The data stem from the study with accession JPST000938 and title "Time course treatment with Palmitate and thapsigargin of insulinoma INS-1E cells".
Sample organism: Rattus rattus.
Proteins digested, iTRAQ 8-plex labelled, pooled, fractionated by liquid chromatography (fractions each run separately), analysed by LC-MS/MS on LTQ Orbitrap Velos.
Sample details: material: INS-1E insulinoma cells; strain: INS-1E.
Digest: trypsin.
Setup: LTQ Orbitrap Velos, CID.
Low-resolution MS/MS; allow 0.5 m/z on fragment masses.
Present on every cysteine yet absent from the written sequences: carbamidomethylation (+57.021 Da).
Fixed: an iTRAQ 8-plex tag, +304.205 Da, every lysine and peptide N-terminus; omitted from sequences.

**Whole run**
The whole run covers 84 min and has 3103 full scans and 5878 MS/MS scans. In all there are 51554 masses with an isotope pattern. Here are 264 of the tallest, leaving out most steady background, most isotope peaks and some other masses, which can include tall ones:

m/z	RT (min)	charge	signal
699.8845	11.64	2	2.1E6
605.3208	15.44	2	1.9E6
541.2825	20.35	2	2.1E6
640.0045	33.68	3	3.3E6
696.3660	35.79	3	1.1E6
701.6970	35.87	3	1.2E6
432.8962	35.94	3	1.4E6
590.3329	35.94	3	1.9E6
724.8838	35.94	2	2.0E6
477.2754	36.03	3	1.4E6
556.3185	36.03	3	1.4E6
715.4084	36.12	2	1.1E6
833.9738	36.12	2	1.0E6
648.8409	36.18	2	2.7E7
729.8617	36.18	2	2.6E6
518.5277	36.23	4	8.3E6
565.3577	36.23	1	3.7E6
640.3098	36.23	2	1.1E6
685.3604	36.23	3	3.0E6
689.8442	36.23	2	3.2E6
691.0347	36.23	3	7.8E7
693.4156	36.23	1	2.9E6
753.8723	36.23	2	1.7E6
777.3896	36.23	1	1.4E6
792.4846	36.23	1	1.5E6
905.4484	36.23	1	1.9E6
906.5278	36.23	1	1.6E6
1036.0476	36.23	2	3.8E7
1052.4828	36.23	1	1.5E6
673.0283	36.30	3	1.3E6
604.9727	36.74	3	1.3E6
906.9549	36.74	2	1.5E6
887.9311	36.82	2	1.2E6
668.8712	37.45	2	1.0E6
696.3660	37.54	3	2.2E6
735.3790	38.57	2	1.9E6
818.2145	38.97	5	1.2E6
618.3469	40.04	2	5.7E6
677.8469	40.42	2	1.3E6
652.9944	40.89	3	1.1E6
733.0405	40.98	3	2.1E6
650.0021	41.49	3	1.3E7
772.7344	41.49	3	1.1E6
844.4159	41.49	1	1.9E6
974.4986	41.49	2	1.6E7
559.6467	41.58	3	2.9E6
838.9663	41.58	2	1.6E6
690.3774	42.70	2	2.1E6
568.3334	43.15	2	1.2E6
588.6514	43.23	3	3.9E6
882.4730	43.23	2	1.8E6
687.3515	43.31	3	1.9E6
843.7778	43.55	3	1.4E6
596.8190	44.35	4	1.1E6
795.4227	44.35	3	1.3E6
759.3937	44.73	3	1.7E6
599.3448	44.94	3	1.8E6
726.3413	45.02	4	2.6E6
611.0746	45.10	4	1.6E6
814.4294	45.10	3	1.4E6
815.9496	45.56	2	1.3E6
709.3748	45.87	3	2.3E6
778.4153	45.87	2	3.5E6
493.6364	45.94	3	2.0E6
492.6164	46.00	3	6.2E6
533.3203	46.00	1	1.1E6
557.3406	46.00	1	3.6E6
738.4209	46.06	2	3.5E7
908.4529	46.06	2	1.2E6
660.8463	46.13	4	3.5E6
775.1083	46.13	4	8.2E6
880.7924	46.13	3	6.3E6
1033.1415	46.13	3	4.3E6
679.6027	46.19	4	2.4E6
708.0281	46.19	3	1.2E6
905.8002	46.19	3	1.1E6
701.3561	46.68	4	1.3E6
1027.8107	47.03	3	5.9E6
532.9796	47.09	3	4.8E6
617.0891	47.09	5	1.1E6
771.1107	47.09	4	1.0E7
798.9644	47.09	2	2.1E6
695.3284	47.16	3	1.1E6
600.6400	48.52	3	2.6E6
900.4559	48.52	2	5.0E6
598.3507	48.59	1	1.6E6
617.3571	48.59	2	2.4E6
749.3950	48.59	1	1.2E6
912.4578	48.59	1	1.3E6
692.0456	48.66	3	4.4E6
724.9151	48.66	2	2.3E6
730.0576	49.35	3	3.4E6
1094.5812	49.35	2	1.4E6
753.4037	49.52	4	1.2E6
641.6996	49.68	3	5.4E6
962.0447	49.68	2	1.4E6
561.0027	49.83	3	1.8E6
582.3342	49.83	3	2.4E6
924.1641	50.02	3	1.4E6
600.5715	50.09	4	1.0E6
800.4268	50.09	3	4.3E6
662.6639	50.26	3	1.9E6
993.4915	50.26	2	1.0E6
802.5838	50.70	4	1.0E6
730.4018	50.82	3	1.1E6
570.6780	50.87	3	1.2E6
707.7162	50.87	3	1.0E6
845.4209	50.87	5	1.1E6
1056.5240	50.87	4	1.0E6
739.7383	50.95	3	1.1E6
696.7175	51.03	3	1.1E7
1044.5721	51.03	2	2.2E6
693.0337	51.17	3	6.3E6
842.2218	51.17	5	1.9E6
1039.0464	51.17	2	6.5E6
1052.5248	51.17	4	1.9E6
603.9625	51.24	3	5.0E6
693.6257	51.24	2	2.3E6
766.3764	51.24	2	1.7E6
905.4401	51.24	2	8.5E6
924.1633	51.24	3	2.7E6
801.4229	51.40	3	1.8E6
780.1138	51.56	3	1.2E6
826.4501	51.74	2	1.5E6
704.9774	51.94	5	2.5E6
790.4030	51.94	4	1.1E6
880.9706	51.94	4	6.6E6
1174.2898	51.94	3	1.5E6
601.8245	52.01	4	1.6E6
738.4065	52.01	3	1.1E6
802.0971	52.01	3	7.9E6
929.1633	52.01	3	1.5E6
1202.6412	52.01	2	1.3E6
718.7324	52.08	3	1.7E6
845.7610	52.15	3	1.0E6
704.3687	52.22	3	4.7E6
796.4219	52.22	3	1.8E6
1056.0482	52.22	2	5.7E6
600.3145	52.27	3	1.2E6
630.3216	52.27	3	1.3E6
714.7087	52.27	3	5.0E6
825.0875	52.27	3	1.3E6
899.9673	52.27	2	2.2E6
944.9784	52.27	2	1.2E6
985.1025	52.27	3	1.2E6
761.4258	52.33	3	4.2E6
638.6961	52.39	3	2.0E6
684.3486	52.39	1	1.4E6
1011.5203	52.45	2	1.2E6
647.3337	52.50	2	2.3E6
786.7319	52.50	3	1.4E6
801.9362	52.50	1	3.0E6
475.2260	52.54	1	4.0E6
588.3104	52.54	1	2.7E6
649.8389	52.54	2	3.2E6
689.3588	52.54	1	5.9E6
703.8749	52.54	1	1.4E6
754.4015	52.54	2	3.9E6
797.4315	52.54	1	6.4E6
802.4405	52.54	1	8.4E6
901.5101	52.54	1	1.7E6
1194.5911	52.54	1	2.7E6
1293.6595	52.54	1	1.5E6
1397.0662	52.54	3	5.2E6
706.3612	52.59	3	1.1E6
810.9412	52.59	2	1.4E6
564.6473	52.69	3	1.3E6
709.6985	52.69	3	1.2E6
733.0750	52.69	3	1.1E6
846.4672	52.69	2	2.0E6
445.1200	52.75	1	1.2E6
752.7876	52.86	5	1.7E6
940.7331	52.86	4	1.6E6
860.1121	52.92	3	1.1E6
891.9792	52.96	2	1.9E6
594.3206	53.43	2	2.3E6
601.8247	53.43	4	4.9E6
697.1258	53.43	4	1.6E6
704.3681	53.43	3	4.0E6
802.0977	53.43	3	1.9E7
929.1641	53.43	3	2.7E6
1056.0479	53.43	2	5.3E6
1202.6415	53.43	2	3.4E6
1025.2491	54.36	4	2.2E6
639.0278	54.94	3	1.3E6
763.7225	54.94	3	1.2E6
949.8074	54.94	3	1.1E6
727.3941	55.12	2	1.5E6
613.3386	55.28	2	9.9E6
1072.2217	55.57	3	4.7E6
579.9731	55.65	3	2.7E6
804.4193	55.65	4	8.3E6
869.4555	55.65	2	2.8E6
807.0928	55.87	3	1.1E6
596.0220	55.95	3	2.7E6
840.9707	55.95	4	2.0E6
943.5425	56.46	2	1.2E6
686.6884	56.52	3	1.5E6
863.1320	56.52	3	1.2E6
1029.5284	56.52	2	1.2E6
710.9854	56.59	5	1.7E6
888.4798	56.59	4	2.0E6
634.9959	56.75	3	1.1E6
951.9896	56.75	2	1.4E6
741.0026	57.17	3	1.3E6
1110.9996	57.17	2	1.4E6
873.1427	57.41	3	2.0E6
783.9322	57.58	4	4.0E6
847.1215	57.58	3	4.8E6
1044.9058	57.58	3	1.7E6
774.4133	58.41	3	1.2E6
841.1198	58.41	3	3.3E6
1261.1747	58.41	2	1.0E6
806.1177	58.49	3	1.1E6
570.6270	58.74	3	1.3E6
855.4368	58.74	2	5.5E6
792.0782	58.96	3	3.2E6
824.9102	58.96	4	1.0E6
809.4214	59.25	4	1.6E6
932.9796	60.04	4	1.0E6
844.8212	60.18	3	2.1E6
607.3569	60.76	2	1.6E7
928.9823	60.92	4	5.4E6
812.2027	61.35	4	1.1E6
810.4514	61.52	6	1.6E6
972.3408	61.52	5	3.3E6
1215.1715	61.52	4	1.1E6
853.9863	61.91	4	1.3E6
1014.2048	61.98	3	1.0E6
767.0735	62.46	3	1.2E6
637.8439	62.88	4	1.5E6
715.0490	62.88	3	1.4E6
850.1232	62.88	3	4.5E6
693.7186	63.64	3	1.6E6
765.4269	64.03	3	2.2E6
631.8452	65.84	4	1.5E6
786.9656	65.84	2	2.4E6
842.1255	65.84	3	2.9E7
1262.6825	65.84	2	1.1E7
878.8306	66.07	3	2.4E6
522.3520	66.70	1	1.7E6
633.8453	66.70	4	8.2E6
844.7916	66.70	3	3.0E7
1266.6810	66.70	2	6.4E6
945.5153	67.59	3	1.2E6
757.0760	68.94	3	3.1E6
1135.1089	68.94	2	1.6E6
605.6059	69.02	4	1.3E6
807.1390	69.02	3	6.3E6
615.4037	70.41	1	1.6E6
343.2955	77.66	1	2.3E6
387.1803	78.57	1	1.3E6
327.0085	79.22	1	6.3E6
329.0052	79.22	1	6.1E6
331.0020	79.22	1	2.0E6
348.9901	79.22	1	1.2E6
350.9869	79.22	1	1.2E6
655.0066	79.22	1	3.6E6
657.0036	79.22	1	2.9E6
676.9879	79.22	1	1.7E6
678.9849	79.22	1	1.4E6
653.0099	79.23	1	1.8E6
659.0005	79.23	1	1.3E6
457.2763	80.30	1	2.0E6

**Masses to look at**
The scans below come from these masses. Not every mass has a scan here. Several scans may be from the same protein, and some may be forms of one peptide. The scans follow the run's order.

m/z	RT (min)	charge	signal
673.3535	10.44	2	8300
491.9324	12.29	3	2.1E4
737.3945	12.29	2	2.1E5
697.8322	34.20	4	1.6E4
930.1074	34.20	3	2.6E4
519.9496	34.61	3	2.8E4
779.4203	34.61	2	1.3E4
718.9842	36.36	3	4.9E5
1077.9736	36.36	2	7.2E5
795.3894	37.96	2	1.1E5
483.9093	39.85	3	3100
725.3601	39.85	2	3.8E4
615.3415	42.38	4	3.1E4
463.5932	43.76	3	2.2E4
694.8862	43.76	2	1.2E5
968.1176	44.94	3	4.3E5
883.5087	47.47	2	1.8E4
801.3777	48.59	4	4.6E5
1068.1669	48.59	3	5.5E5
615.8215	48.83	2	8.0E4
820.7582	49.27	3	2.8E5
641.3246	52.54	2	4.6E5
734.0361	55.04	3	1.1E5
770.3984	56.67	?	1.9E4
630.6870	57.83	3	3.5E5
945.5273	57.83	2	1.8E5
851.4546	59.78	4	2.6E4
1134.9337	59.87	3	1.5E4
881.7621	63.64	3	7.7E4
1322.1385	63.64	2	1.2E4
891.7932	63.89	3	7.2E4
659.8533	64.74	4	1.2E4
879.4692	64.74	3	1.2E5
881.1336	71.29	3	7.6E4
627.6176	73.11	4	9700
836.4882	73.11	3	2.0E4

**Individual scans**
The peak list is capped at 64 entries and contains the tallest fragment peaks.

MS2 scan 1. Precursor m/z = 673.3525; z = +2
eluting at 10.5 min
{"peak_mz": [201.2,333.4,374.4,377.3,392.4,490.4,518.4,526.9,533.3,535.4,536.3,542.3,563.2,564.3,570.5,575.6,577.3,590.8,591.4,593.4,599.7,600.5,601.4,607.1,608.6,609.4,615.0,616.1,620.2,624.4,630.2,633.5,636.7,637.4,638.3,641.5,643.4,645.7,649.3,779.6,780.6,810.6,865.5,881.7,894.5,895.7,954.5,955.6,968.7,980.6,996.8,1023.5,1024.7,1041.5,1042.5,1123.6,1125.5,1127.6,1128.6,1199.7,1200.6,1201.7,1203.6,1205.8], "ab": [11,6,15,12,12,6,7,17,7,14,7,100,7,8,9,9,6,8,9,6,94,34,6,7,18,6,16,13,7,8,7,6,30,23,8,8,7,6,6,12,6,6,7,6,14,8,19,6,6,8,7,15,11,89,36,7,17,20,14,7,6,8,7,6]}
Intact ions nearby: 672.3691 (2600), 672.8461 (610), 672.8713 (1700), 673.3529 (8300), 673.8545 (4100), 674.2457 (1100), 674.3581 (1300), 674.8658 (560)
Identified fragments: y4 = 810.6 | y6 = 954.5 | b1 = 392.4 | b4 = 968.7 | b5^2 = 542.3 | b6^2 = 599.7 | b3-18 = 518.4 | y6 M+1 = 955.6
Top hit: SGSKDDE (55%)
From: RWD domain-containing protein 4 (Rwdd4, Q569B7, Rattus norvegicus), if the peptide is right

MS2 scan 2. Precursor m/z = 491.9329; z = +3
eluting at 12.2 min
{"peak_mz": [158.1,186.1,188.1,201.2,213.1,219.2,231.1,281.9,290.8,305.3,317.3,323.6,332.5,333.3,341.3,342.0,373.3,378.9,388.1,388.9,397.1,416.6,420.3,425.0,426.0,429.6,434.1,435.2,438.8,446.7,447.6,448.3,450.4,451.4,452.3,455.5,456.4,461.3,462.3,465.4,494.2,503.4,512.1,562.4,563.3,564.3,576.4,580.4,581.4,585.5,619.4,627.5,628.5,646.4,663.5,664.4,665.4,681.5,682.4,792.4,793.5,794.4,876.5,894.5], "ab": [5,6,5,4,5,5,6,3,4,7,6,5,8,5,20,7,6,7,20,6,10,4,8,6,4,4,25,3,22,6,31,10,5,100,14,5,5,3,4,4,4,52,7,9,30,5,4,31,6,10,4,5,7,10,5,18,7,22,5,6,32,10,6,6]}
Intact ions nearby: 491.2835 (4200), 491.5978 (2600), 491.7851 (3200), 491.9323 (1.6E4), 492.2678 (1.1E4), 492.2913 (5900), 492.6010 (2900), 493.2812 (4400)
Identified fragments: y1 = 451.4 | y2 = 580.4 | y3 = 681.5 | y3^2 = 341.3 | y5^2 = 456.4 | b2 = 563.3 | b3 = 664.4 | b4 = 793.5 | b5^2 = 447.6 | y2-18 = 562.4 | y3-18 = 663.5 | b3-18 = 646.4 | b5-18 = 876.5 | b5-18^2 = 438.8 | b6-18^2 = 503.4 | y1 M+1 = 452.3 | b2 M+1 = 564.3 | y2 M+1 = 581.4 | b3 M+1 = 665.4 | y3 M+1 = 682.4 | b4 M+1 = 794.4
Top hit: EETETEK (99%)
From: Proteasome activator complex subunit 4 (Psme4, A0A0G2KAX0, Rattus norvegicus)

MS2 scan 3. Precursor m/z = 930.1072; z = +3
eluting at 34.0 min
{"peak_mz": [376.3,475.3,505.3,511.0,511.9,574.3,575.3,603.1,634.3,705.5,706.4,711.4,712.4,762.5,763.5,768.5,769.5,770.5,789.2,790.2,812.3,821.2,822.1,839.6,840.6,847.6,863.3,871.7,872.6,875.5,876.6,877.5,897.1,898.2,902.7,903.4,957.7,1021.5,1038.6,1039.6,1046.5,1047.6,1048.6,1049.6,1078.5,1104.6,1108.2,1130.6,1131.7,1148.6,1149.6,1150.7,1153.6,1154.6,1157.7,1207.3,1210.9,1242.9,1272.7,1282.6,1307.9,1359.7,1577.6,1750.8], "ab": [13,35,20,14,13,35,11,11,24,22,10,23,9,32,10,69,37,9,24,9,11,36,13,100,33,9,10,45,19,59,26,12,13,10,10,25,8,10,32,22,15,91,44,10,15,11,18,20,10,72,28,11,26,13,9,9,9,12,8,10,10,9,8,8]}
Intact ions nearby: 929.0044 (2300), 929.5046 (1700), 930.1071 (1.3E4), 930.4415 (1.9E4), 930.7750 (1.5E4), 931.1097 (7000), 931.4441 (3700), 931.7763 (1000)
Identified fragments: y4 = 475.3 | y5 = 574.3 | y6 = 711.4 | y7 = 768.5 | y8 = 839.6 | y10 = 1038.6 | y11 = 1153.6 | y12 = 1282.6 | y15^2 = 821.2 | y16^2 = 871.7 | y18^2 = 957.7 | y21^2 = 1078.5 | y23^2 = 1207.3 | b1 = 376.3 | b2 = 505.3 | b3 = 634.3 | b4 = 705.5 | b5 = 762.5 | b6 = 875.5 | b8 = 1047.6 | b9 = 1148.6 | b11 = 1359.7 | b14 = 1750.8 | b19^2 = 1108.2 | b20^2 = 1157.7 | b23^2 = 1307.9 | y10-17 = 1021.5 | b9-18 = 1130.6 | y5 M+1 = 575.3 | b4 M+1 = 706.4 | y6 M+1 = 712.4 | b5 M+1 = 763.5 | y7 M+1 = 769.5 | y8 M+1 = 840.6 | b6 M+1 = 876.6 | b8 M+1 = 1048.6 | b9-18 M+1 = 1131.7 | b9 M+1 = 1149.6 | y11 M+1 = 1154.6
Top hit: AEEAGIGDTPNM(+15.99)EDQAAGHVTQAR (99%)
From: Microtubule-associated protein TAU (Q3S2J1, Rattus norvegicus)

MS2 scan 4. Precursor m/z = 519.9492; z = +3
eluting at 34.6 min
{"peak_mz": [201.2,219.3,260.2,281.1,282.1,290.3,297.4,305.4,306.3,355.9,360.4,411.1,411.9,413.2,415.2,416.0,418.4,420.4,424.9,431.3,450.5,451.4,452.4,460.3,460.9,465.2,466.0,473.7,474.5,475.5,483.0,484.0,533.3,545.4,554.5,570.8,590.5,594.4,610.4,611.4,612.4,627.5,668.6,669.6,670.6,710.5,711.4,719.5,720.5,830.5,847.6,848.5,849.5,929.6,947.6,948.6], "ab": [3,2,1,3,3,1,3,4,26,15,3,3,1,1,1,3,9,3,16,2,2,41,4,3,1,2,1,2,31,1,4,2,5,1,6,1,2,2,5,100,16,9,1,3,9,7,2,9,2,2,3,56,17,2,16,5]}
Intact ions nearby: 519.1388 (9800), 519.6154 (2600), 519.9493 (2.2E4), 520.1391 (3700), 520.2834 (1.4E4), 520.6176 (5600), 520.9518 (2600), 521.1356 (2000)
Identified fragments: y1 = 451.4 | y2 = 611.4 | y2^2 = 306.3 | y3 = 710.5 | y3^2 = 355.9 | y4^2 = 420.4 | b1 = 418.4 | b2 = 533.3 | b3 = 590.5 | b4 = 719.5 | b4^2 = 360.4 | b5 = 848.5 | b5^2 = 424.9 | b6 = 947.6 | b6^2 = 474.5 | b7^2 = 554.5 | y2-17 = 594.4 | b5-18 = 830.5 | b6-18 = 929.6 | y1 M+1 = 452.4 | y2 M+1 = 612.4 | y3 M+1 = 711.4 | b4 M+1 = 720.5 | b5 M+1 = 849.5 | b6 M+1 = 948.6
Top hit: LDGEEVCK (99%)
From: Drebrin (Dbn1, Q07266, Rattus norvegicus)

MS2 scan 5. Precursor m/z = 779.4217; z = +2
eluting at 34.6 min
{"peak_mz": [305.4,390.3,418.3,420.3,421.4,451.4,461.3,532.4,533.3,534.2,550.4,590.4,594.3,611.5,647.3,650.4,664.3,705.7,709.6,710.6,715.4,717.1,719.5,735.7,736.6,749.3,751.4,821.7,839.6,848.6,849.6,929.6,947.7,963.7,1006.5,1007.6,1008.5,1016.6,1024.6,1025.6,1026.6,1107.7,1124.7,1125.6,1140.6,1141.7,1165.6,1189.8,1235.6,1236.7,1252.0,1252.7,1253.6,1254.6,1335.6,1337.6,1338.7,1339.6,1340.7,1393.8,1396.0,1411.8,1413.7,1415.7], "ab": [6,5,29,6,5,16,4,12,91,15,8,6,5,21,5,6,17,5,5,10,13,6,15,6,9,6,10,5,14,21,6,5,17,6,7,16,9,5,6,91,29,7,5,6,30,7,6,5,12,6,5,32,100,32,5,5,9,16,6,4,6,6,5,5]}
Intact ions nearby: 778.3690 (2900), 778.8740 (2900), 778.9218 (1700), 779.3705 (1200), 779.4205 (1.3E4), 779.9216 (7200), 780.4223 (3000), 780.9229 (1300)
Same neutral mass as scan 4, at another charge and at about the same time. Shared peaks include scan 4's b3, b4, b5, b6, y1, y2, y3 and y4^2.
Identified fragments: y1 = 451.4 | y2 = 611.5 | y3 = 710.6 | y4 = 839.6 | y4^2 = 420.3 | y6 = 1025.6 | y7 = 1140.6 | b1 = 418.3 | b2 = 533.3 | b3 = 590.4 | b4 = 719.5 | b5 = 848.6 | b6 = 947.7 | b7 = 1107.7 | y4-18 = 821.7 | y6-18 = 1007.6 | b6-18 = 929.6 | a1 = 390.3 | b2 M+1 = 534.2 | b5 M+1 = 849.6 | y6-18 M+1 = 1008.5 | y6 M+1 = 1026.6 | y7 M+1 = 1141.7
Top hit: LDGEEVCK (99%)
From: Drebrin (Dbn1, Q07266, Rattus norvegicus)

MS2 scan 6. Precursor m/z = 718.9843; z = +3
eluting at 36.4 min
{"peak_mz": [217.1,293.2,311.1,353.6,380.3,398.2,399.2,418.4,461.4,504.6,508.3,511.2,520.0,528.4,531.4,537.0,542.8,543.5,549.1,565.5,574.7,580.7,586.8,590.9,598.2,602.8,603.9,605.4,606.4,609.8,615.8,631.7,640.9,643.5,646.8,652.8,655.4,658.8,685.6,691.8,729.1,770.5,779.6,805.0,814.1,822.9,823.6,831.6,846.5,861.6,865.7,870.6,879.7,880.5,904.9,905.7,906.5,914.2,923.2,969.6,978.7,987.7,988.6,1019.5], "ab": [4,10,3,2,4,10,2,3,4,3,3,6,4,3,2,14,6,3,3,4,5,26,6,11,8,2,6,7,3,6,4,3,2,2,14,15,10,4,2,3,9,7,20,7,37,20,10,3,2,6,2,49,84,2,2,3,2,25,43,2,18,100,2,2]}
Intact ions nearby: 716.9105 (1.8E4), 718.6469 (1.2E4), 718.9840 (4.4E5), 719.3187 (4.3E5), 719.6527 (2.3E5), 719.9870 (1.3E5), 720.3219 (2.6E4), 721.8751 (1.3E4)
Identified fragments: y2 = 311.1 | y3 = 398.2 | y4 = 511.2 | y5 = 598.2 | y7 = 846.5 | b2 = 605.4 | b8^2 = 590.9 | b9^2 = 655.4 | b10^2 = 729.1 | b11^2 = 779.6 | b12^2 = 822.9 | b13^2 = 879.7 | b14^2 = 923.2 | b15^2 = 987.7 | y2-18 = 293.2 | b12-18^2 = 814.1 | b13-18^2 = 870.6 | b14-18^2 = 914.2 | b15-18^2 = 978.7 | y3 M+1 = 399.2 | b2 M+1 = 606.4
Top hit: YHTSQSGDEM(+15.99)TSLSEY (99%)
From: Heat shock protein HSP 90-beta (Hsp90ab1, P34058, Rattus norvegicus)

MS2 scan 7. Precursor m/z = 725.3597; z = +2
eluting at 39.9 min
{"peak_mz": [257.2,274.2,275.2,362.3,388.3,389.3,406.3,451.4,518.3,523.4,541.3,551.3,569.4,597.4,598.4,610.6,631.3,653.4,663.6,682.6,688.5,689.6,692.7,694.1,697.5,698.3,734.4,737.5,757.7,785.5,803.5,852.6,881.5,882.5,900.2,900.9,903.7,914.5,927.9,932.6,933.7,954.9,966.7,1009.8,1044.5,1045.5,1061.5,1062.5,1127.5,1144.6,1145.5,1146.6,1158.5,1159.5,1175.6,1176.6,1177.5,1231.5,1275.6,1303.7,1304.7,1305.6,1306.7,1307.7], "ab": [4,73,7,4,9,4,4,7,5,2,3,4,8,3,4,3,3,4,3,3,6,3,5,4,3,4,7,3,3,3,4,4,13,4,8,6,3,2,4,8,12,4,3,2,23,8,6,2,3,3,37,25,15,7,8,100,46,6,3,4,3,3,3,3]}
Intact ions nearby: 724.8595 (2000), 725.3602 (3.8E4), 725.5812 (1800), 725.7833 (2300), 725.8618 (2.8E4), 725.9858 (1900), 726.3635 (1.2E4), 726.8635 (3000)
Identified fragments: y2 = 274.2 | y3 = 389.3 | y4 = 518.3 | y6 = 734.4 | y7 = 881.5 | y8 = 1044.5 | b1 = 406.3 | b2 = 569.4 | b4 = 803.5 | b5 = 932.6 | b7 = 1176.6 | b8 = 1275.6 | y2-17 = 257.2 | b2-18 = 551.3 | b3-18 = 698.3 | b4-18 = 785.5 | b5-18 = 914.5 | b7-18 = 1158.5 | a2 = 541.3 | a3 = 688.5 | y7 M+1 = 882.5 | y8 M+1 = 1045.5 | b7-18 M+1 = 1159.5 | b7 M+1 = 1177.5
Top hit: TYFSEEDVR (99%)
From: NLR family member X1 (Nlrx1, Q5FVQ8, Rattus norvegicus)

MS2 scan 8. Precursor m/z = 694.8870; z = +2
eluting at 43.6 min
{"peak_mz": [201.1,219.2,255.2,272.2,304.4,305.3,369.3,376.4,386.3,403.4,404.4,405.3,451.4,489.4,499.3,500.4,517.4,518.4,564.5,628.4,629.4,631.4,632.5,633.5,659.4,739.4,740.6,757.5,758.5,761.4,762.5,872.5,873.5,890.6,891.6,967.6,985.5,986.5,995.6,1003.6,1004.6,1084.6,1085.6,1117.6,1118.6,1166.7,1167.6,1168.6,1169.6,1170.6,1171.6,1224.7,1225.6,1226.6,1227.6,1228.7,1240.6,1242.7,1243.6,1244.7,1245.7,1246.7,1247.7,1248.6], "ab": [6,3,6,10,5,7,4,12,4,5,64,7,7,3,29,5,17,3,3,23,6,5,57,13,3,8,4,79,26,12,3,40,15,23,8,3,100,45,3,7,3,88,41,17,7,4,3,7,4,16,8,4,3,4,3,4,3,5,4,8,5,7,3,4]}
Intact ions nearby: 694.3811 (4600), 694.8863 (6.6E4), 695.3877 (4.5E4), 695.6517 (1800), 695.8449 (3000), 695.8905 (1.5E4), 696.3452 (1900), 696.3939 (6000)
Identified fragments: y2 = 272.2 | y3 = 386.3 | y4 = 499.3 | y5 = 628.4 | y6 = 757.5 | y7 = 872.5 | y8 = 985.5 | b1 = 404.4 | b2 = 517.4 | b3 = 632.5 | b4 = 761.4 | b5 = 890.6 | b6 = 1003.6 | b7 = 1117.6 | y2-17 = 255.2 | y3-17 = 369.3 | y6-18 = 739.4 | y8-18 = 967.6 | a1 = 376.4 | a2 = 489.4 | b1 M+1 = 405.3 | b2 M+1 = 518.4 | y5 M+1 = 629.4 | b3 M+1 = 633.5 | y6-18 M+1 = 740.6 | y6 M+1 = 758.5 | b4 M+1 = 762.5 | y7 M+1 = 873.5 | b5 M+1 = 891.6 | y8 M+1 = 986.5 | b6 M+1 = 1004.6 | b7 M+1 = 1118.6
Top hit: VIDEELNPR (99%)
From: Extended synaptotagmin-1 (Esyt1, A6KSE8, Rattus norvegicus)

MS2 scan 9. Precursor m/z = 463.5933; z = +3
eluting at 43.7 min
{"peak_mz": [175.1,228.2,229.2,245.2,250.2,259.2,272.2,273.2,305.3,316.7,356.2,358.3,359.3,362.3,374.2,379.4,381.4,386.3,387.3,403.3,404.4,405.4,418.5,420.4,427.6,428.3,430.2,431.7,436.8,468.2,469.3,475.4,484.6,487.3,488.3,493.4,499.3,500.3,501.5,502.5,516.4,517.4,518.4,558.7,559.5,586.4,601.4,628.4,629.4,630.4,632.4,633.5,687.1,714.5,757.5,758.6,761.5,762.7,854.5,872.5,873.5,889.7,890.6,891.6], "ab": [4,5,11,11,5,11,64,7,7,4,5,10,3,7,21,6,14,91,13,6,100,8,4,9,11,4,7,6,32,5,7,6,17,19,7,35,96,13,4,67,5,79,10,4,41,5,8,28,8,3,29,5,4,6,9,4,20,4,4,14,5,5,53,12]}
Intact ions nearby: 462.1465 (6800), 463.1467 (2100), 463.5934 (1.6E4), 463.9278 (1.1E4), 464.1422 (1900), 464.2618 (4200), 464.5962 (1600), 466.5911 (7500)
Same neutral mass as scan 8, at another charge and at about the same time. Shared peaks include scan 8's b4, b5, y2, y3, y4, y5, y6 and y7.
Identified fragments: y1 = 175.1 | y2 = 272.2 | y3 = 386.3 | y4 = 499.3 | y4^2 = 250.2 | y5 = 628.4 | y6 = 757.5 | y6^2 = 379.4 | y7 = 872.5 | y7^2 = 436.8 | y8^2 = 493.4 | b1 = 404.4 | b2 = 517.4 | b2^2 = 259.2 | b3 = 632.4 | b4 = 761.5 | b4^2 = 381.4 | b5 = 890.6 | b6^2 = 502.5 | b7^2 = 559.5 | y8-18^2 = 484.6 | y3 M+1 = 387.3 | b1 M+1 = 405.4 | y4 M+1 = 500.3 | b2 M+1 = 518.4 | y5 M+1 = 629.4 | b3 M+1 = 633.5 | y6 M+1 = 758.6 | b4 M+1 = 762.7 | y7 M+1 = 873.5 | b5 M+1 = 891.6
Top hit: VIDEELNPR (99%)
From: Extended synaptotagmin-1 (Esyt1, A6KSE8, Rattus norvegicus)

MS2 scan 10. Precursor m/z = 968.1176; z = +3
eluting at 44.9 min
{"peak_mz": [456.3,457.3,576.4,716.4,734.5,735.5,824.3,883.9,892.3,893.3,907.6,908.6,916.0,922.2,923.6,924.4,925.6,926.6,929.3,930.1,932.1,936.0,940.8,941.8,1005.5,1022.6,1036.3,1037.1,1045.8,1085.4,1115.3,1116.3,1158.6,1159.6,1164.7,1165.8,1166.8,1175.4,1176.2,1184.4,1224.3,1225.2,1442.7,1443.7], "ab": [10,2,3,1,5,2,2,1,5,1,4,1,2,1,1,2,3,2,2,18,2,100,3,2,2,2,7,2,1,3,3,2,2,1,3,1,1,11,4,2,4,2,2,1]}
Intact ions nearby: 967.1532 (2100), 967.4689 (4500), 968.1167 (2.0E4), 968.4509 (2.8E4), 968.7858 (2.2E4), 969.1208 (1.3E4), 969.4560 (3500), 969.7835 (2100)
Identified fragments: y4 = 456.3 | y6 = 734.5 | y16^2 = 892.3 | b2 = 576.4 | b5 = 1005.5 | b16^2 = 1085.4 | b18^2 = 1224.3 | y20-98^2 = 1115.3 | b5-98 = 907.6 | b6-98 = 1022.6 | b16-98^2 = 1036.3 | b18-98^2 = 1175.4 | y4 M+1 = 457.3 | y6 M+1 = 735.5 | b5-98 M+1 = 908.6
Top hit: RDS(+79.97)FDDRGPSLNPVLDYDHGSR (45%) or RDSFDDRGPS(+79.97)LNPVLDYDHGSR (35%)
From: Matrin-3 (Matr3, P43244, Rattus norvegicus)

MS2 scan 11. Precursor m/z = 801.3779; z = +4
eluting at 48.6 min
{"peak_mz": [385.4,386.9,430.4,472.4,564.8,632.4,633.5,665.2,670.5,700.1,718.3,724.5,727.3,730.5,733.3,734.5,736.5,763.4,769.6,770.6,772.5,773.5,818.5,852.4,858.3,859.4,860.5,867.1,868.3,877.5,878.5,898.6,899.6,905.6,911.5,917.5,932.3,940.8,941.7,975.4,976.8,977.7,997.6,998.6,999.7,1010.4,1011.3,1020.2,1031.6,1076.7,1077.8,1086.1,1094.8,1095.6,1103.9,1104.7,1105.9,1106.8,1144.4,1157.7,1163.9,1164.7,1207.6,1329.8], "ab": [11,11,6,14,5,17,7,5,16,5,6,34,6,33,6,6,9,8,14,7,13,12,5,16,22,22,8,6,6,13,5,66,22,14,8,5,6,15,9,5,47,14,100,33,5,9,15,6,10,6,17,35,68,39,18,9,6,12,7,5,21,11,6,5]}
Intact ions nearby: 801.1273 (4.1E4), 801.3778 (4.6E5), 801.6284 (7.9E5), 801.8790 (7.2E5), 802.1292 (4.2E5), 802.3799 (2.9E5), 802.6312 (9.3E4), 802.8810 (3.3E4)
Identified fragments: y3 = 385.4 | y4 = 472.4 | y5 = 632.4 | y8 = 877.5 | y22^2 = 1103.9 | b3 = 670.5 | b5 = 898.6 | b6 = 997.6 | b16^2 = 976.8 | b17^2 = 1020.2 | b18^2 = 1077.8 | b20^2 = 1163.9 | y7-18 = 772.5 | y10-18 = 1031.6 | y17-18^2 = 867.1 | y18-18^2 = 917.5 | b7-18 = 1076.7 | b17-18^2 or y20-17^2 = 1011.3 | b7 or y22-18^2 = 1094.8 | y5 M+1 = 633.5 | y8 M+1 = 878.5 | b5 M+1 = 899.6 | b6 M+1 = 998.6
Top hit: YSDVEVPASVTGHSFASDGDSGTCSPLR (99%)
From: Alpha-adducin (Add1, Q63028, Rattus norvegicus)

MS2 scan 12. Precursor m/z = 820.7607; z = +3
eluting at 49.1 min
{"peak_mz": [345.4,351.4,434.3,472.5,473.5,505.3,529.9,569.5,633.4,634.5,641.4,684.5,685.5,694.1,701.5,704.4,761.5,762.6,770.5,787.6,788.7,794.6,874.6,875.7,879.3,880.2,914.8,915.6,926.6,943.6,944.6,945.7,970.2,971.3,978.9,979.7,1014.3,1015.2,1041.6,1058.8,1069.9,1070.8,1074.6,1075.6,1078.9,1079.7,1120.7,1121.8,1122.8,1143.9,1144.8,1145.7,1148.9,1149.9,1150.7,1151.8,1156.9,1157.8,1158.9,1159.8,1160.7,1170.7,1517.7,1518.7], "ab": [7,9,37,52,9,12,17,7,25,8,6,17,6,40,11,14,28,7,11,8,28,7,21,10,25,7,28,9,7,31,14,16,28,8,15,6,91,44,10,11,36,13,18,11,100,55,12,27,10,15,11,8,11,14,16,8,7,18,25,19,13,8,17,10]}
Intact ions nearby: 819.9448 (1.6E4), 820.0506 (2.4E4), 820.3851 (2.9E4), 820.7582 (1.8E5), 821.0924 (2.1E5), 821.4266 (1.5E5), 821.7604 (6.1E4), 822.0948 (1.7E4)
Identified fragments: y3 = 345.4 | y6 = 701.5 | y6^2 = 351.4 | y8 = 943.6 | y8^2 = 472.5 | y12^2 = 694.1 | y16^2 = 879.3 | y17^2 = 914.8 | y18^2 = 978.9 | y19^2 = 1014.3 | b1 = 434.3 | b2 = 505.3 | b3 = 633.4 | b4 = 704.4 | b5 = 761.5 | b6 = 874.6 | b7 = 945.7 | b8 = 1074.6 | b12 = 1517.7 | b19^2 = 1143.9 | y6-17 = 684.5 | y8-17 = 926.6 | y9-17 = 1041.6 | y10-17 = 1170.7 | y9^2 or y14^3 = 529.9 | b17^2 or y9 = 1058.8 | b3 M+1 = 634.5 | y6-17 M+1 = 685.5 | b5 M+1 = 762.6 | b6 M+1 = 875.7 | y8 M+1 = 944.6 | b8 M+1 = 1075.6 | b12 M+1 = 1518.7
Top hit: EAQAGLAEAQEDLEAERVAR (99%)
From: Myosin heavy chain 14 (Myh14, A0A8I6A9A3, Rattus norvegicus)

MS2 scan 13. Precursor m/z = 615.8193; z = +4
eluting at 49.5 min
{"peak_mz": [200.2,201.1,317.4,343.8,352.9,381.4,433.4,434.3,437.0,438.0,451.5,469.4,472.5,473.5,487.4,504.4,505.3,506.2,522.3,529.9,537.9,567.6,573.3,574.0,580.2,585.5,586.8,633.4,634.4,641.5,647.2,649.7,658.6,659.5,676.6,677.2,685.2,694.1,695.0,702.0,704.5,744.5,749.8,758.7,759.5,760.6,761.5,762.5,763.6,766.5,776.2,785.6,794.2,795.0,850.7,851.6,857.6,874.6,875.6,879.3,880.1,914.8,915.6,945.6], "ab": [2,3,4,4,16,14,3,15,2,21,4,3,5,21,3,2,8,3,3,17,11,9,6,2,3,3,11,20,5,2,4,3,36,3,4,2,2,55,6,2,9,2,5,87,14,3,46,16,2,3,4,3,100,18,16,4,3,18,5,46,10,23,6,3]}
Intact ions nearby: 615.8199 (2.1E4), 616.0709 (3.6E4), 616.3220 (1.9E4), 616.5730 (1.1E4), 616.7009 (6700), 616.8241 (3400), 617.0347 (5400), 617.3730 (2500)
The same neutral mass as scan 12, in a different charge state and at about the same time. Recurring here: that scan's b3, b4, b5, b6, b7, y12^2, y16^2 and y17^2.
Identified fragments: y11^2 = 658.6 | y12^2 = 694.1 | y13^2 = 758.7 | y14^2 = 794.2 | y15^2 = 850.7 | y15^3 = 567.6 | y16^2 = 879.3 | y17^2 = 914.8 | b1 = 434.3 | b2 = 505.3 | b3 = 633.4 | b4 = 704.5 | b4^2 = 352.9 | b5 = 761.5 | b5^2 = 381.4 | b6 = 874.6 | b6^2 = 438.0 | b7 = 945.6 | b7^2 = 473.5 | b8^2 = 537.9 | b11^2 = 702.0 | b2-18 = 487.4 | y9^2 or y14^3 = 529.9 | b2 M+1 = 506.2 | b3 M+1 = 634.4 | b5 M+1 = 762.5 | b6 M+1 = 875.6
Top hit: EAQAGLAEAQEDLEAERVAR (99%)
From: Myosin heavy chain 14 (Myh14, A0A8I6A9A3, Rattus norvegicus)

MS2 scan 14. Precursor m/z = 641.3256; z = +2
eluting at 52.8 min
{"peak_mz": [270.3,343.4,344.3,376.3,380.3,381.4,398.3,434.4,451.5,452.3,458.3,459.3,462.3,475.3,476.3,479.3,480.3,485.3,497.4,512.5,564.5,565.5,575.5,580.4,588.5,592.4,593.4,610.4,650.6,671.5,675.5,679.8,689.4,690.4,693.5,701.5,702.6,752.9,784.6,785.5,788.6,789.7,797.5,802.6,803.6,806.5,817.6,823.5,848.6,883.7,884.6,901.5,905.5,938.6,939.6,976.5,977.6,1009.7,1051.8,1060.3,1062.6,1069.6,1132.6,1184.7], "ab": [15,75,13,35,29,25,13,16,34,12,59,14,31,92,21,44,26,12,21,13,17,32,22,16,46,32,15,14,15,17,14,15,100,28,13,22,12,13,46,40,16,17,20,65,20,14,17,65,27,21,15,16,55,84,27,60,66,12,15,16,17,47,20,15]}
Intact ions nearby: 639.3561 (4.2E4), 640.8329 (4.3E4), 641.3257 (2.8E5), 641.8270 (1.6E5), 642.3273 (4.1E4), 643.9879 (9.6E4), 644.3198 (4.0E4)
Identified fragments: none
Top hit: unidentified

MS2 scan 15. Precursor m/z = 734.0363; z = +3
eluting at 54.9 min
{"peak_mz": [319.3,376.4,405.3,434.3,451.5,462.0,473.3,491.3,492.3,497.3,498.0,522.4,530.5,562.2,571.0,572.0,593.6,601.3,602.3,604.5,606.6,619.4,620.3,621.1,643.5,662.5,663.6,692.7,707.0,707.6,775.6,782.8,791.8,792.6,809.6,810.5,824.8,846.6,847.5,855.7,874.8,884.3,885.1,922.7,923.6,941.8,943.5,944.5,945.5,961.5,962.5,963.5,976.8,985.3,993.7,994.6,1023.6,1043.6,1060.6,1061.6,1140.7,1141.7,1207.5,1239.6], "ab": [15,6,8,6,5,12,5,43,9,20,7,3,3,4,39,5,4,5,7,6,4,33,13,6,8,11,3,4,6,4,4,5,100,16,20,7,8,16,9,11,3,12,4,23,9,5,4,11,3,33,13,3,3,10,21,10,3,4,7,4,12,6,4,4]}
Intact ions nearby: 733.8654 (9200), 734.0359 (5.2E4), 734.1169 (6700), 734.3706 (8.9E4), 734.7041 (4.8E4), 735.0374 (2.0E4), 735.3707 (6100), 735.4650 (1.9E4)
Identified fragments: y3 = 319.3 | y4 = 434.3 | y5 = 491.3 | y6 = 619.4 | y9 = 961.5 | y10 = 1060.6 | y11^2 = 604.5 | b1 = 376.4 | b4 = 662.5 | b5 = 809.6 | b6 = 922.7 | b6^2 = 462.0 | b7 = 993.7 | b8 = 1140.7 | b8^2 = 571.0 | b12^2 = 791.8 | b13^2 = 855.7 | b14^2 = 884.3 | b16^2 = 985.3 | y5-18 = 473.3 | y6-18 = 601.3 | y6-17 = 602.3 | y9-18 = 943.5 | y9-17 = 944.5 | y10-17 = 1043.6 | b3-18 = 530.5 | y8 or b13-18^2 = 846.6 | y5 M+1 = 492.3 | y6 M+1 = 620.3 | b4 M+1 = 663.6 | b5 M+1 = 810.5 | b6 M+1 = 923.6 | y9-17 M+1 = 945.5 | y9 M+1 = 962.5 | b7 M+1 = 994.6 | y10 M+1 = 1061.6 | b8 M+1 = 1141.7
Top hit: ATANFLAM(+15.99)VDNLQGDSGR (99%)
From: Beta-secretase 2 (Bace2, Q6IE75, Rattus norvegicus)

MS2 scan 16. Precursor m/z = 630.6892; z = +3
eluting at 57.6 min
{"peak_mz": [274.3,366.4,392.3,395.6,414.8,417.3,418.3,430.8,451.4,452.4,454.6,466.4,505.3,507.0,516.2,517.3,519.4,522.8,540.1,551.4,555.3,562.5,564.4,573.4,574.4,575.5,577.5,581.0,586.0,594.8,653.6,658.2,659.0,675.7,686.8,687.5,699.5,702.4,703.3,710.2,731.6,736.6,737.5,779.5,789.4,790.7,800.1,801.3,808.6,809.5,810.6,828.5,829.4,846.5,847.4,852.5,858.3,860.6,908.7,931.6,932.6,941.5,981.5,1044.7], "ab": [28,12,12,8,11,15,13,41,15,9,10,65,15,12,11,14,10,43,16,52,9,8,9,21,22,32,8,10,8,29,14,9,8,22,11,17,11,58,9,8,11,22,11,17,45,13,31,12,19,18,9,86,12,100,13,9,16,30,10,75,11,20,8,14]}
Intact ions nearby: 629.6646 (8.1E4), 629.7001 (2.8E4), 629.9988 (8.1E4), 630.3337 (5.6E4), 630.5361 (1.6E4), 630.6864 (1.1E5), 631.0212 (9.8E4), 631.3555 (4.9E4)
Identified fragments: y2 = 274.3 | y6 = 702.4 | y7 = 789.4 | y7^2 = 395.6 | y8 = 846.5 | b2 = 505.3 | b4 = 731.6 | b5 = 860.6 | b5^2 = 430.8 | b6 = 931.6 | b6^2 = 466.4 | b7 = 1044.7 | b7^2 = 522.8 | b8^2 = 551.4 | b9-18^2 = 586.0 | b13-18^2 = 800.1 | y6 M+1 = 703.3 | y8 M+1 = 847.4 | b6 M+1 = 932.6
Top hit: TVLLEALGSPSEDVR (99%)
From: Cullin-associated NEDD8-dissociated protein 2 (Cand2, Q9R0L4, Rattus norvegicus)

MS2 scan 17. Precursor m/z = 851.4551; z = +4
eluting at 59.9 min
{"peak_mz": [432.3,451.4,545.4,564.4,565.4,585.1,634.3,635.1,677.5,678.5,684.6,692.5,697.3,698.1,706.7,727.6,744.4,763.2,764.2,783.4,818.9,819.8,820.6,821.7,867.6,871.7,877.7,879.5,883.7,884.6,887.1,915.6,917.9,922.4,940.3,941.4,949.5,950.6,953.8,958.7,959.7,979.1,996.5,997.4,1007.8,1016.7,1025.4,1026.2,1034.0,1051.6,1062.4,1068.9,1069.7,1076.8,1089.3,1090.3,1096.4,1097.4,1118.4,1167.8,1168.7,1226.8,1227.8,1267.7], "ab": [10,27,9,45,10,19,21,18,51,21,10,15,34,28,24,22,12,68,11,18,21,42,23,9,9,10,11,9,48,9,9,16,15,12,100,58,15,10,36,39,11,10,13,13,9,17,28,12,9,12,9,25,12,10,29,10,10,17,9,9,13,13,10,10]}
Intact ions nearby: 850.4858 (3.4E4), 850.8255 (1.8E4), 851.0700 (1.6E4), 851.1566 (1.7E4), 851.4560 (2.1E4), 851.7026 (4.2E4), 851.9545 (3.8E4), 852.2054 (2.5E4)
Identified fragments: y1 = 451.4 | y2 = 564.4 | y3 = 727.6 | y5 = 915.6 | y6 = 1016.7 | y8 = 1226.8 | y12^2 = 883.7 | y13^2 = 940.3 | y15^2 = 1025.4 | y16^2 = 1068.9 | y17^2 = 1118.4 | b3 = 677.5 | b8 = 1168.7 | b9 = 1267.7 | b12^2 = 763.2 | b13^2 = 819.8 | b15^2 = 958.7 | b17^2 = 1089.3 | y2 M+1 = 565.4 | b3 M+1 = 678.5 | y8 M+1 = 1227.8
Top hit: ENEPPSPLVSGIIDYNM(+15.99)PLTSTYLK (99%)
From: Nucleolar protein 4-like (Nol4l, A0ABK0LMK3, Rattus norvegicus)

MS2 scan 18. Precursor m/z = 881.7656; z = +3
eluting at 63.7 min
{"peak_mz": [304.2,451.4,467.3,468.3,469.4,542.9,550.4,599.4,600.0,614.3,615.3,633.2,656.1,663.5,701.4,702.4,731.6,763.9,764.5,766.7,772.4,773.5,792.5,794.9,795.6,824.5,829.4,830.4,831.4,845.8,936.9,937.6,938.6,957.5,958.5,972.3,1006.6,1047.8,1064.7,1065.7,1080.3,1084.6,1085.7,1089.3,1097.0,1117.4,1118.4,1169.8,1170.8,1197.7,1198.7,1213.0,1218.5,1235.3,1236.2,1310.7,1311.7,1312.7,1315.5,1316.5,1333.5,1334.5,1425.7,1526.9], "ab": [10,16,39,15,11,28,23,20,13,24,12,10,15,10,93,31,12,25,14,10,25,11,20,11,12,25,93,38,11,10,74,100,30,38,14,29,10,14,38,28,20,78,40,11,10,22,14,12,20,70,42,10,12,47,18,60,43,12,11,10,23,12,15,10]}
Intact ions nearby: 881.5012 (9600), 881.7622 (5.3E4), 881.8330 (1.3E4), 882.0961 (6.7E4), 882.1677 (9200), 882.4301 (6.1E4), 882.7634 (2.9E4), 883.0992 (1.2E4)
Identified fragments: y2 = 304.2 | y3 = 467.3 | y4 = 614.3 | y5 = 701.4 | y6 = 772.4 | y7 = 829.4 | y8 = 957.5 | y9 = 1117.4 | y10 = 1218.5 | y11 = 1333.5 | b4 = 824.5 | b5 = 937.6 | b6 = 1084.6 | b6^2 = 542.9 | b7 = 1197.7 | b8 = 1310.7 | b8^2 = 656.1 | b9 = 1425.7 | b10 = 1526.9 | b10^2 = 763.9 | b13^2 = 936.9 | b14^2 = 972.3 | b16^2 = 1089.3 | b17^2 = 1170.8 | b18^2 = 1235.3 | y9-18^2 = 550.4 | b15-18^2 = 1006.6 | y4 M+1 = 615.3 | y5 M+1 = 702.4 | y6 M+1 = 773.5 | y7 M+1 = 830.4 | b5 M+1 = 938.6 | y8 M+1 = 958.5 | b6 M+1 = 1085.7 | y9 M+1 = 1118.4 | b7 M+1 = 1198.7 | b8 M+1 = 1311.7 | y11 M+1 = 1334.5
Top hit: YNELLFIIDTCQGASM(+15.99)YER (90%)
From: GPI-anchor transamidase (Pigk, A6HWM4, Rattus norvegicus)

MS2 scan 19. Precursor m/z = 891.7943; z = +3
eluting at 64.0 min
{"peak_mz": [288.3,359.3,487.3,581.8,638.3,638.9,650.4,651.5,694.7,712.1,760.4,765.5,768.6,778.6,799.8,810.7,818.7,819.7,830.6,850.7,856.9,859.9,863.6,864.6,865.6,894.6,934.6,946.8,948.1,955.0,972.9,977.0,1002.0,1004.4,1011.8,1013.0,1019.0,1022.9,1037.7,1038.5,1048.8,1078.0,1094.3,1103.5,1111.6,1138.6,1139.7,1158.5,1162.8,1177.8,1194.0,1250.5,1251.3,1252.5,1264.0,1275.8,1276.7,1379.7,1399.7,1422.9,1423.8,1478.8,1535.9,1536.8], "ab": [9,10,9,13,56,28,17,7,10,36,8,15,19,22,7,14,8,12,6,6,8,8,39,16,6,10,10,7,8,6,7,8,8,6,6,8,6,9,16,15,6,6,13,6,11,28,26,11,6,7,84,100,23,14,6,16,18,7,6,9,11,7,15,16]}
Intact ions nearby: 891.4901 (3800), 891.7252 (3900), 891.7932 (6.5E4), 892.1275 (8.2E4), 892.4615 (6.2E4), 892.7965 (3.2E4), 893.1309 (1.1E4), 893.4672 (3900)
Identified fragments: none
Top hit: unidentified

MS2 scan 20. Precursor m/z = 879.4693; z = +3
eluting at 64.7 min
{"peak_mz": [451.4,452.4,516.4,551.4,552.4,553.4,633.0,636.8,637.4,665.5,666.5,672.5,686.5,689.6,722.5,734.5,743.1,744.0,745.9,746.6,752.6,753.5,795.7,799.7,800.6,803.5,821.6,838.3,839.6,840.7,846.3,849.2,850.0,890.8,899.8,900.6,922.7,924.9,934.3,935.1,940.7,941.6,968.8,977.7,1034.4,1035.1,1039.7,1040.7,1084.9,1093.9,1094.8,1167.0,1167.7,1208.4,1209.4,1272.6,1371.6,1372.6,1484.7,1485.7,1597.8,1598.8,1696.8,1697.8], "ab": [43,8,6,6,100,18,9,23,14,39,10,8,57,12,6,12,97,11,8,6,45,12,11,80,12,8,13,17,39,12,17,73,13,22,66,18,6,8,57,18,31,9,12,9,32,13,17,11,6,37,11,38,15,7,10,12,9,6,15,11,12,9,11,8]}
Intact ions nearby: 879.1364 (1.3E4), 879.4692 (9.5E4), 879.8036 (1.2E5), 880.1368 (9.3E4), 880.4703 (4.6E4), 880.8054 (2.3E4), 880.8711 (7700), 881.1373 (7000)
Identified fragments: y1 = 451.4 | y2 = 552.4 | y3 = 665.5 | y4 = 752.6 | y5 = 839.6 | y6 = 940.7 | y7 = 1039.7 | b8 = 1272.6 | b8^2 = 636.8 | b9 = 1371.6 | b9^2 = 686.5 | b10 = 1484.7 | b10^2 = 743.1 | b11 = 1597.8 | b11^2 = 799.7 | b12 = 1696.8 | b12^2 = 849.2 | b13^2 = 899.8 | b17^2 = 1093.9 | y5-18 = 821.6 | y6-18 = 922.7 | b13-18^2 = 890.8 | b14-18^2 = 934.3 | b16-18^2 = 1034.4 | y1 M+1 = 452.4 | y2 M+1 = 553.4 | y3 M+1 = 666.5 | y4 M+1 = 753.5 | y6 M+1 = 941.6 | y7 M+1 = 1040.7 | b9 M+1 = 1372.6 | b10 M+1 = 1485.7 | b11 M+1 = 1598.8 | b12 M+1 = 1697.8
Top hit: EM(+31.99)SCIAEDVIIVTSSLTK (85%)
From: Coatomer subunit gamma-1 (Copg1, Q4AEF8, Rattus norvegicus)

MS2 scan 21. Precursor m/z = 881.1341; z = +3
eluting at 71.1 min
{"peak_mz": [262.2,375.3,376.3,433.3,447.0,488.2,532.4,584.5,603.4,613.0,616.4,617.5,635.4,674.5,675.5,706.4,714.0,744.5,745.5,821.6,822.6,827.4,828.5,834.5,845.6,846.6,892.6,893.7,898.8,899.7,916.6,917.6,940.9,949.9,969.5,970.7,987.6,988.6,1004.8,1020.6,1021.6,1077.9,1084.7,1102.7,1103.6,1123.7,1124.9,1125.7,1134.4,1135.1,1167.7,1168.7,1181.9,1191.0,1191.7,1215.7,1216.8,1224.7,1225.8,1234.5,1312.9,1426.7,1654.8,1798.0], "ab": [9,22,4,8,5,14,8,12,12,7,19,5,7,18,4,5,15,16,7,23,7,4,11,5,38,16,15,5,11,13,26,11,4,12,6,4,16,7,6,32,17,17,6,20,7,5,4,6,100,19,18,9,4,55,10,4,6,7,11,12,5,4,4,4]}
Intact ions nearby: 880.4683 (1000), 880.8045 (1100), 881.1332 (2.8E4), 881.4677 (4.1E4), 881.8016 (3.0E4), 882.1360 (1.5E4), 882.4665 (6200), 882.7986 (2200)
Identified fragments: none
Top hit: not identified

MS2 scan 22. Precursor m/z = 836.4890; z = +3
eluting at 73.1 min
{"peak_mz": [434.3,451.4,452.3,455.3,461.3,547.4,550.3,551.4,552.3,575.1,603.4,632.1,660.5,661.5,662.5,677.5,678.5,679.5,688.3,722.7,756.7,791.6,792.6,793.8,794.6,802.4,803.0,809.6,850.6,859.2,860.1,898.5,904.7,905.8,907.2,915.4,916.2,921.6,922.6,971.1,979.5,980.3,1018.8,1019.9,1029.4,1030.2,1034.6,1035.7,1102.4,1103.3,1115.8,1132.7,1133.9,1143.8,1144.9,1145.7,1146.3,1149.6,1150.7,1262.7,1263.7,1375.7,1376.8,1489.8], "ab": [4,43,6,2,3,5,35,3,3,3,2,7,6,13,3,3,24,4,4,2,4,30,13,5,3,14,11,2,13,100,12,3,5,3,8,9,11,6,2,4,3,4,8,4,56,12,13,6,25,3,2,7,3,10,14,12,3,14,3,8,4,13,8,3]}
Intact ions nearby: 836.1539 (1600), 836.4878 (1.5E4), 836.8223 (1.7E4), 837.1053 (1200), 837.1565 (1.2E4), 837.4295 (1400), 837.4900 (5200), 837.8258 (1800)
Identified fragments: y1 = 451.4 | y2 = 550.3 | y3 = 678.5 | y4 = 791.6 | y5 = 904.7 | y6 = 1018.8 | y7 = 1132.7 | b2 = 547.4 | b6 = 921.6 | b7 = 1034.6 | b8 = 1149.6 | b9 = 1262.7 | b9^2 = 632.1 | b10 = 1375.7 | b11 = 1489.8 | b12^2 = 802.4 | b13^2 = 859.2 | b14^2 = 915.4 | b15^2 = 979.5 | b16^2 = 1029.4 | y3-18 = 660.5 | y3-17 = 661.5 | y7-17 = 1115.8 | y1 M+1 = 452.3 | y2 M+1 = 551.4 | y3-17 M+1 = 662.5 | y4 M+1 = 792.6 | y5 M+1 = 905.8 | b6 M+1 = 922.6 | y6 M+1 = 1019.9 | b7 M+1 = 1035.7 | y7 M+1 = 1133.9 | b8 M+1 = 1150.7 | b9 M+1 = 1263.7 | b10 M+1 = 1376.8
Top hit: EISSEAIDLINNLLQVK (99%)
From: Serine/threonine-protein kinase (Prkd3, D4A229, Rattus norvegicus)

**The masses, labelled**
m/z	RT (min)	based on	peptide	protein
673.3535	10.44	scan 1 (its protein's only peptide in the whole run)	SGSKDDE (uncertain)	Rwdd4, if the peptide is right (rests on one peptide)
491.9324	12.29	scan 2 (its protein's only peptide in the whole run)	EETETEK	Psme4 (rests on one peptide)
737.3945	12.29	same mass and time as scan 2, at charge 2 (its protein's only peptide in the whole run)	EETETEK	Psme4 (rests on one peptide)
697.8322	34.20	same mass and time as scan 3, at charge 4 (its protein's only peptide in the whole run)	AEEAGIGDTPNM(+15.99)EDQAAGHVTQAR	Microtubule-associated protein TAU (Q3S2J1) (rests on one peptide)
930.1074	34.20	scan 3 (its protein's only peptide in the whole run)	AEEAGIGDTPNM(+15.99)EDQAAGHVTQAR	Microtubule-associated protein TAU (Q3S2J1) (rests on one peptide)
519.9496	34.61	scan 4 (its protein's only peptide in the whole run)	LDGEEVCK	Dbn1 (rests on one peptide)
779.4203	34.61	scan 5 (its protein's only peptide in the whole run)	LDGEEVCK	Dbn1 (rests on one peptide)
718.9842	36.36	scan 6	YHTSQSGDEM(+15.99)TSLSEY	Hsp90ab1
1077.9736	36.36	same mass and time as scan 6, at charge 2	YHTSQSGDEM(+15.99)TSLSEY	Hsp90ab1
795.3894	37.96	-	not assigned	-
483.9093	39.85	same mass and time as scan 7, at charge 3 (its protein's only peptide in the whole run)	TYFSEEDVR	Nlrx1 (rests on one peptide)
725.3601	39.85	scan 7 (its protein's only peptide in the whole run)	TYFSEEDVR	Nlrx1 (rests on one peptide)
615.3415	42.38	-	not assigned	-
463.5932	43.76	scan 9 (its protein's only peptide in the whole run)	VIDEELNPR	Esyt1 (rests on one peptide)
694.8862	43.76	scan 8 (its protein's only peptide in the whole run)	VIDEELNPR	Esyt1 (rests on one peptide)
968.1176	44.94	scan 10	RDS(+79.97)FDDRGPSLNPVLDYDHGSR (site uncertain)	Matr3
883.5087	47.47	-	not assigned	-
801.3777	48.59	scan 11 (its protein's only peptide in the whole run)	YSDVEVPASVTGHSFASDGDSGTCSPLR	Add1 (rests on one peptide)
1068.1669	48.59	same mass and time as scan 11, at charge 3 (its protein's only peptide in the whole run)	YSDVEVPASVTGHSFASDGDSGTCSPLR	Add1 (rests on one peptide)
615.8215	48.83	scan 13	EAQAGLAEAQEDLEAERVAR	Myh14
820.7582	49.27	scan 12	EAQAGLAEAQEDLEAERVAR	Myh14
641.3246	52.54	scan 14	not assigned	-
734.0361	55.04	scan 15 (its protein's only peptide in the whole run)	ATANFLAM(+15.99)VDNLQGDSGR	Bace2 (rests on one peptide)
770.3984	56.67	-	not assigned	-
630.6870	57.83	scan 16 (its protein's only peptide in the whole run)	TVLLEALGSPSEDVR	Cand2 (rests on one peptide)
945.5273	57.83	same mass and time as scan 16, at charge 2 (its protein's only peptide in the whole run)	TVLLEALGSPSEDVR	Cand2 (rests on one peptide)
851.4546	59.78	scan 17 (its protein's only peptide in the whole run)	ENEPPSPLVSGIIDYNM(+15.99)PLTSTYLK	Nol4l (rests on one peptide)
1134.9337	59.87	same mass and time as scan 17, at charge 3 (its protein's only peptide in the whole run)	ENEPPSPLVSGIIDYNM(+15.99)PLTSTYLK	Nol4l (rests on one peptide)
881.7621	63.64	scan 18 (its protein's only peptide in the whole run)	YNELLFIIDTCQGASM(+15.99)YER	Pigk (rests on one peptide)
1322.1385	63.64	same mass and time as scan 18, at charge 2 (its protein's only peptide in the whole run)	YNELLFIIDTCQGASM(+15.99)YER	Pigk (rests on one peptide)
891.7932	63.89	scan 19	not assigned	-
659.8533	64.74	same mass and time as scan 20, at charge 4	EM(+31.99)SCIAEDVIIVTSSLTK	Copg1
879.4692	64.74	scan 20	EM(+31.99)SCIAEDVIIVTSSLTK	Copg1
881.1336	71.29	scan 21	not assigned	-
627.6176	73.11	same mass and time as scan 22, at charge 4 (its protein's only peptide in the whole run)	EISSEAIDLINNLLQVK	Prkd3 (rests on one peptide)
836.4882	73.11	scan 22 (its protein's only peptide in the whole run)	EISSEAIDLINNLLQVK	Prkd3 (rests on one peptide)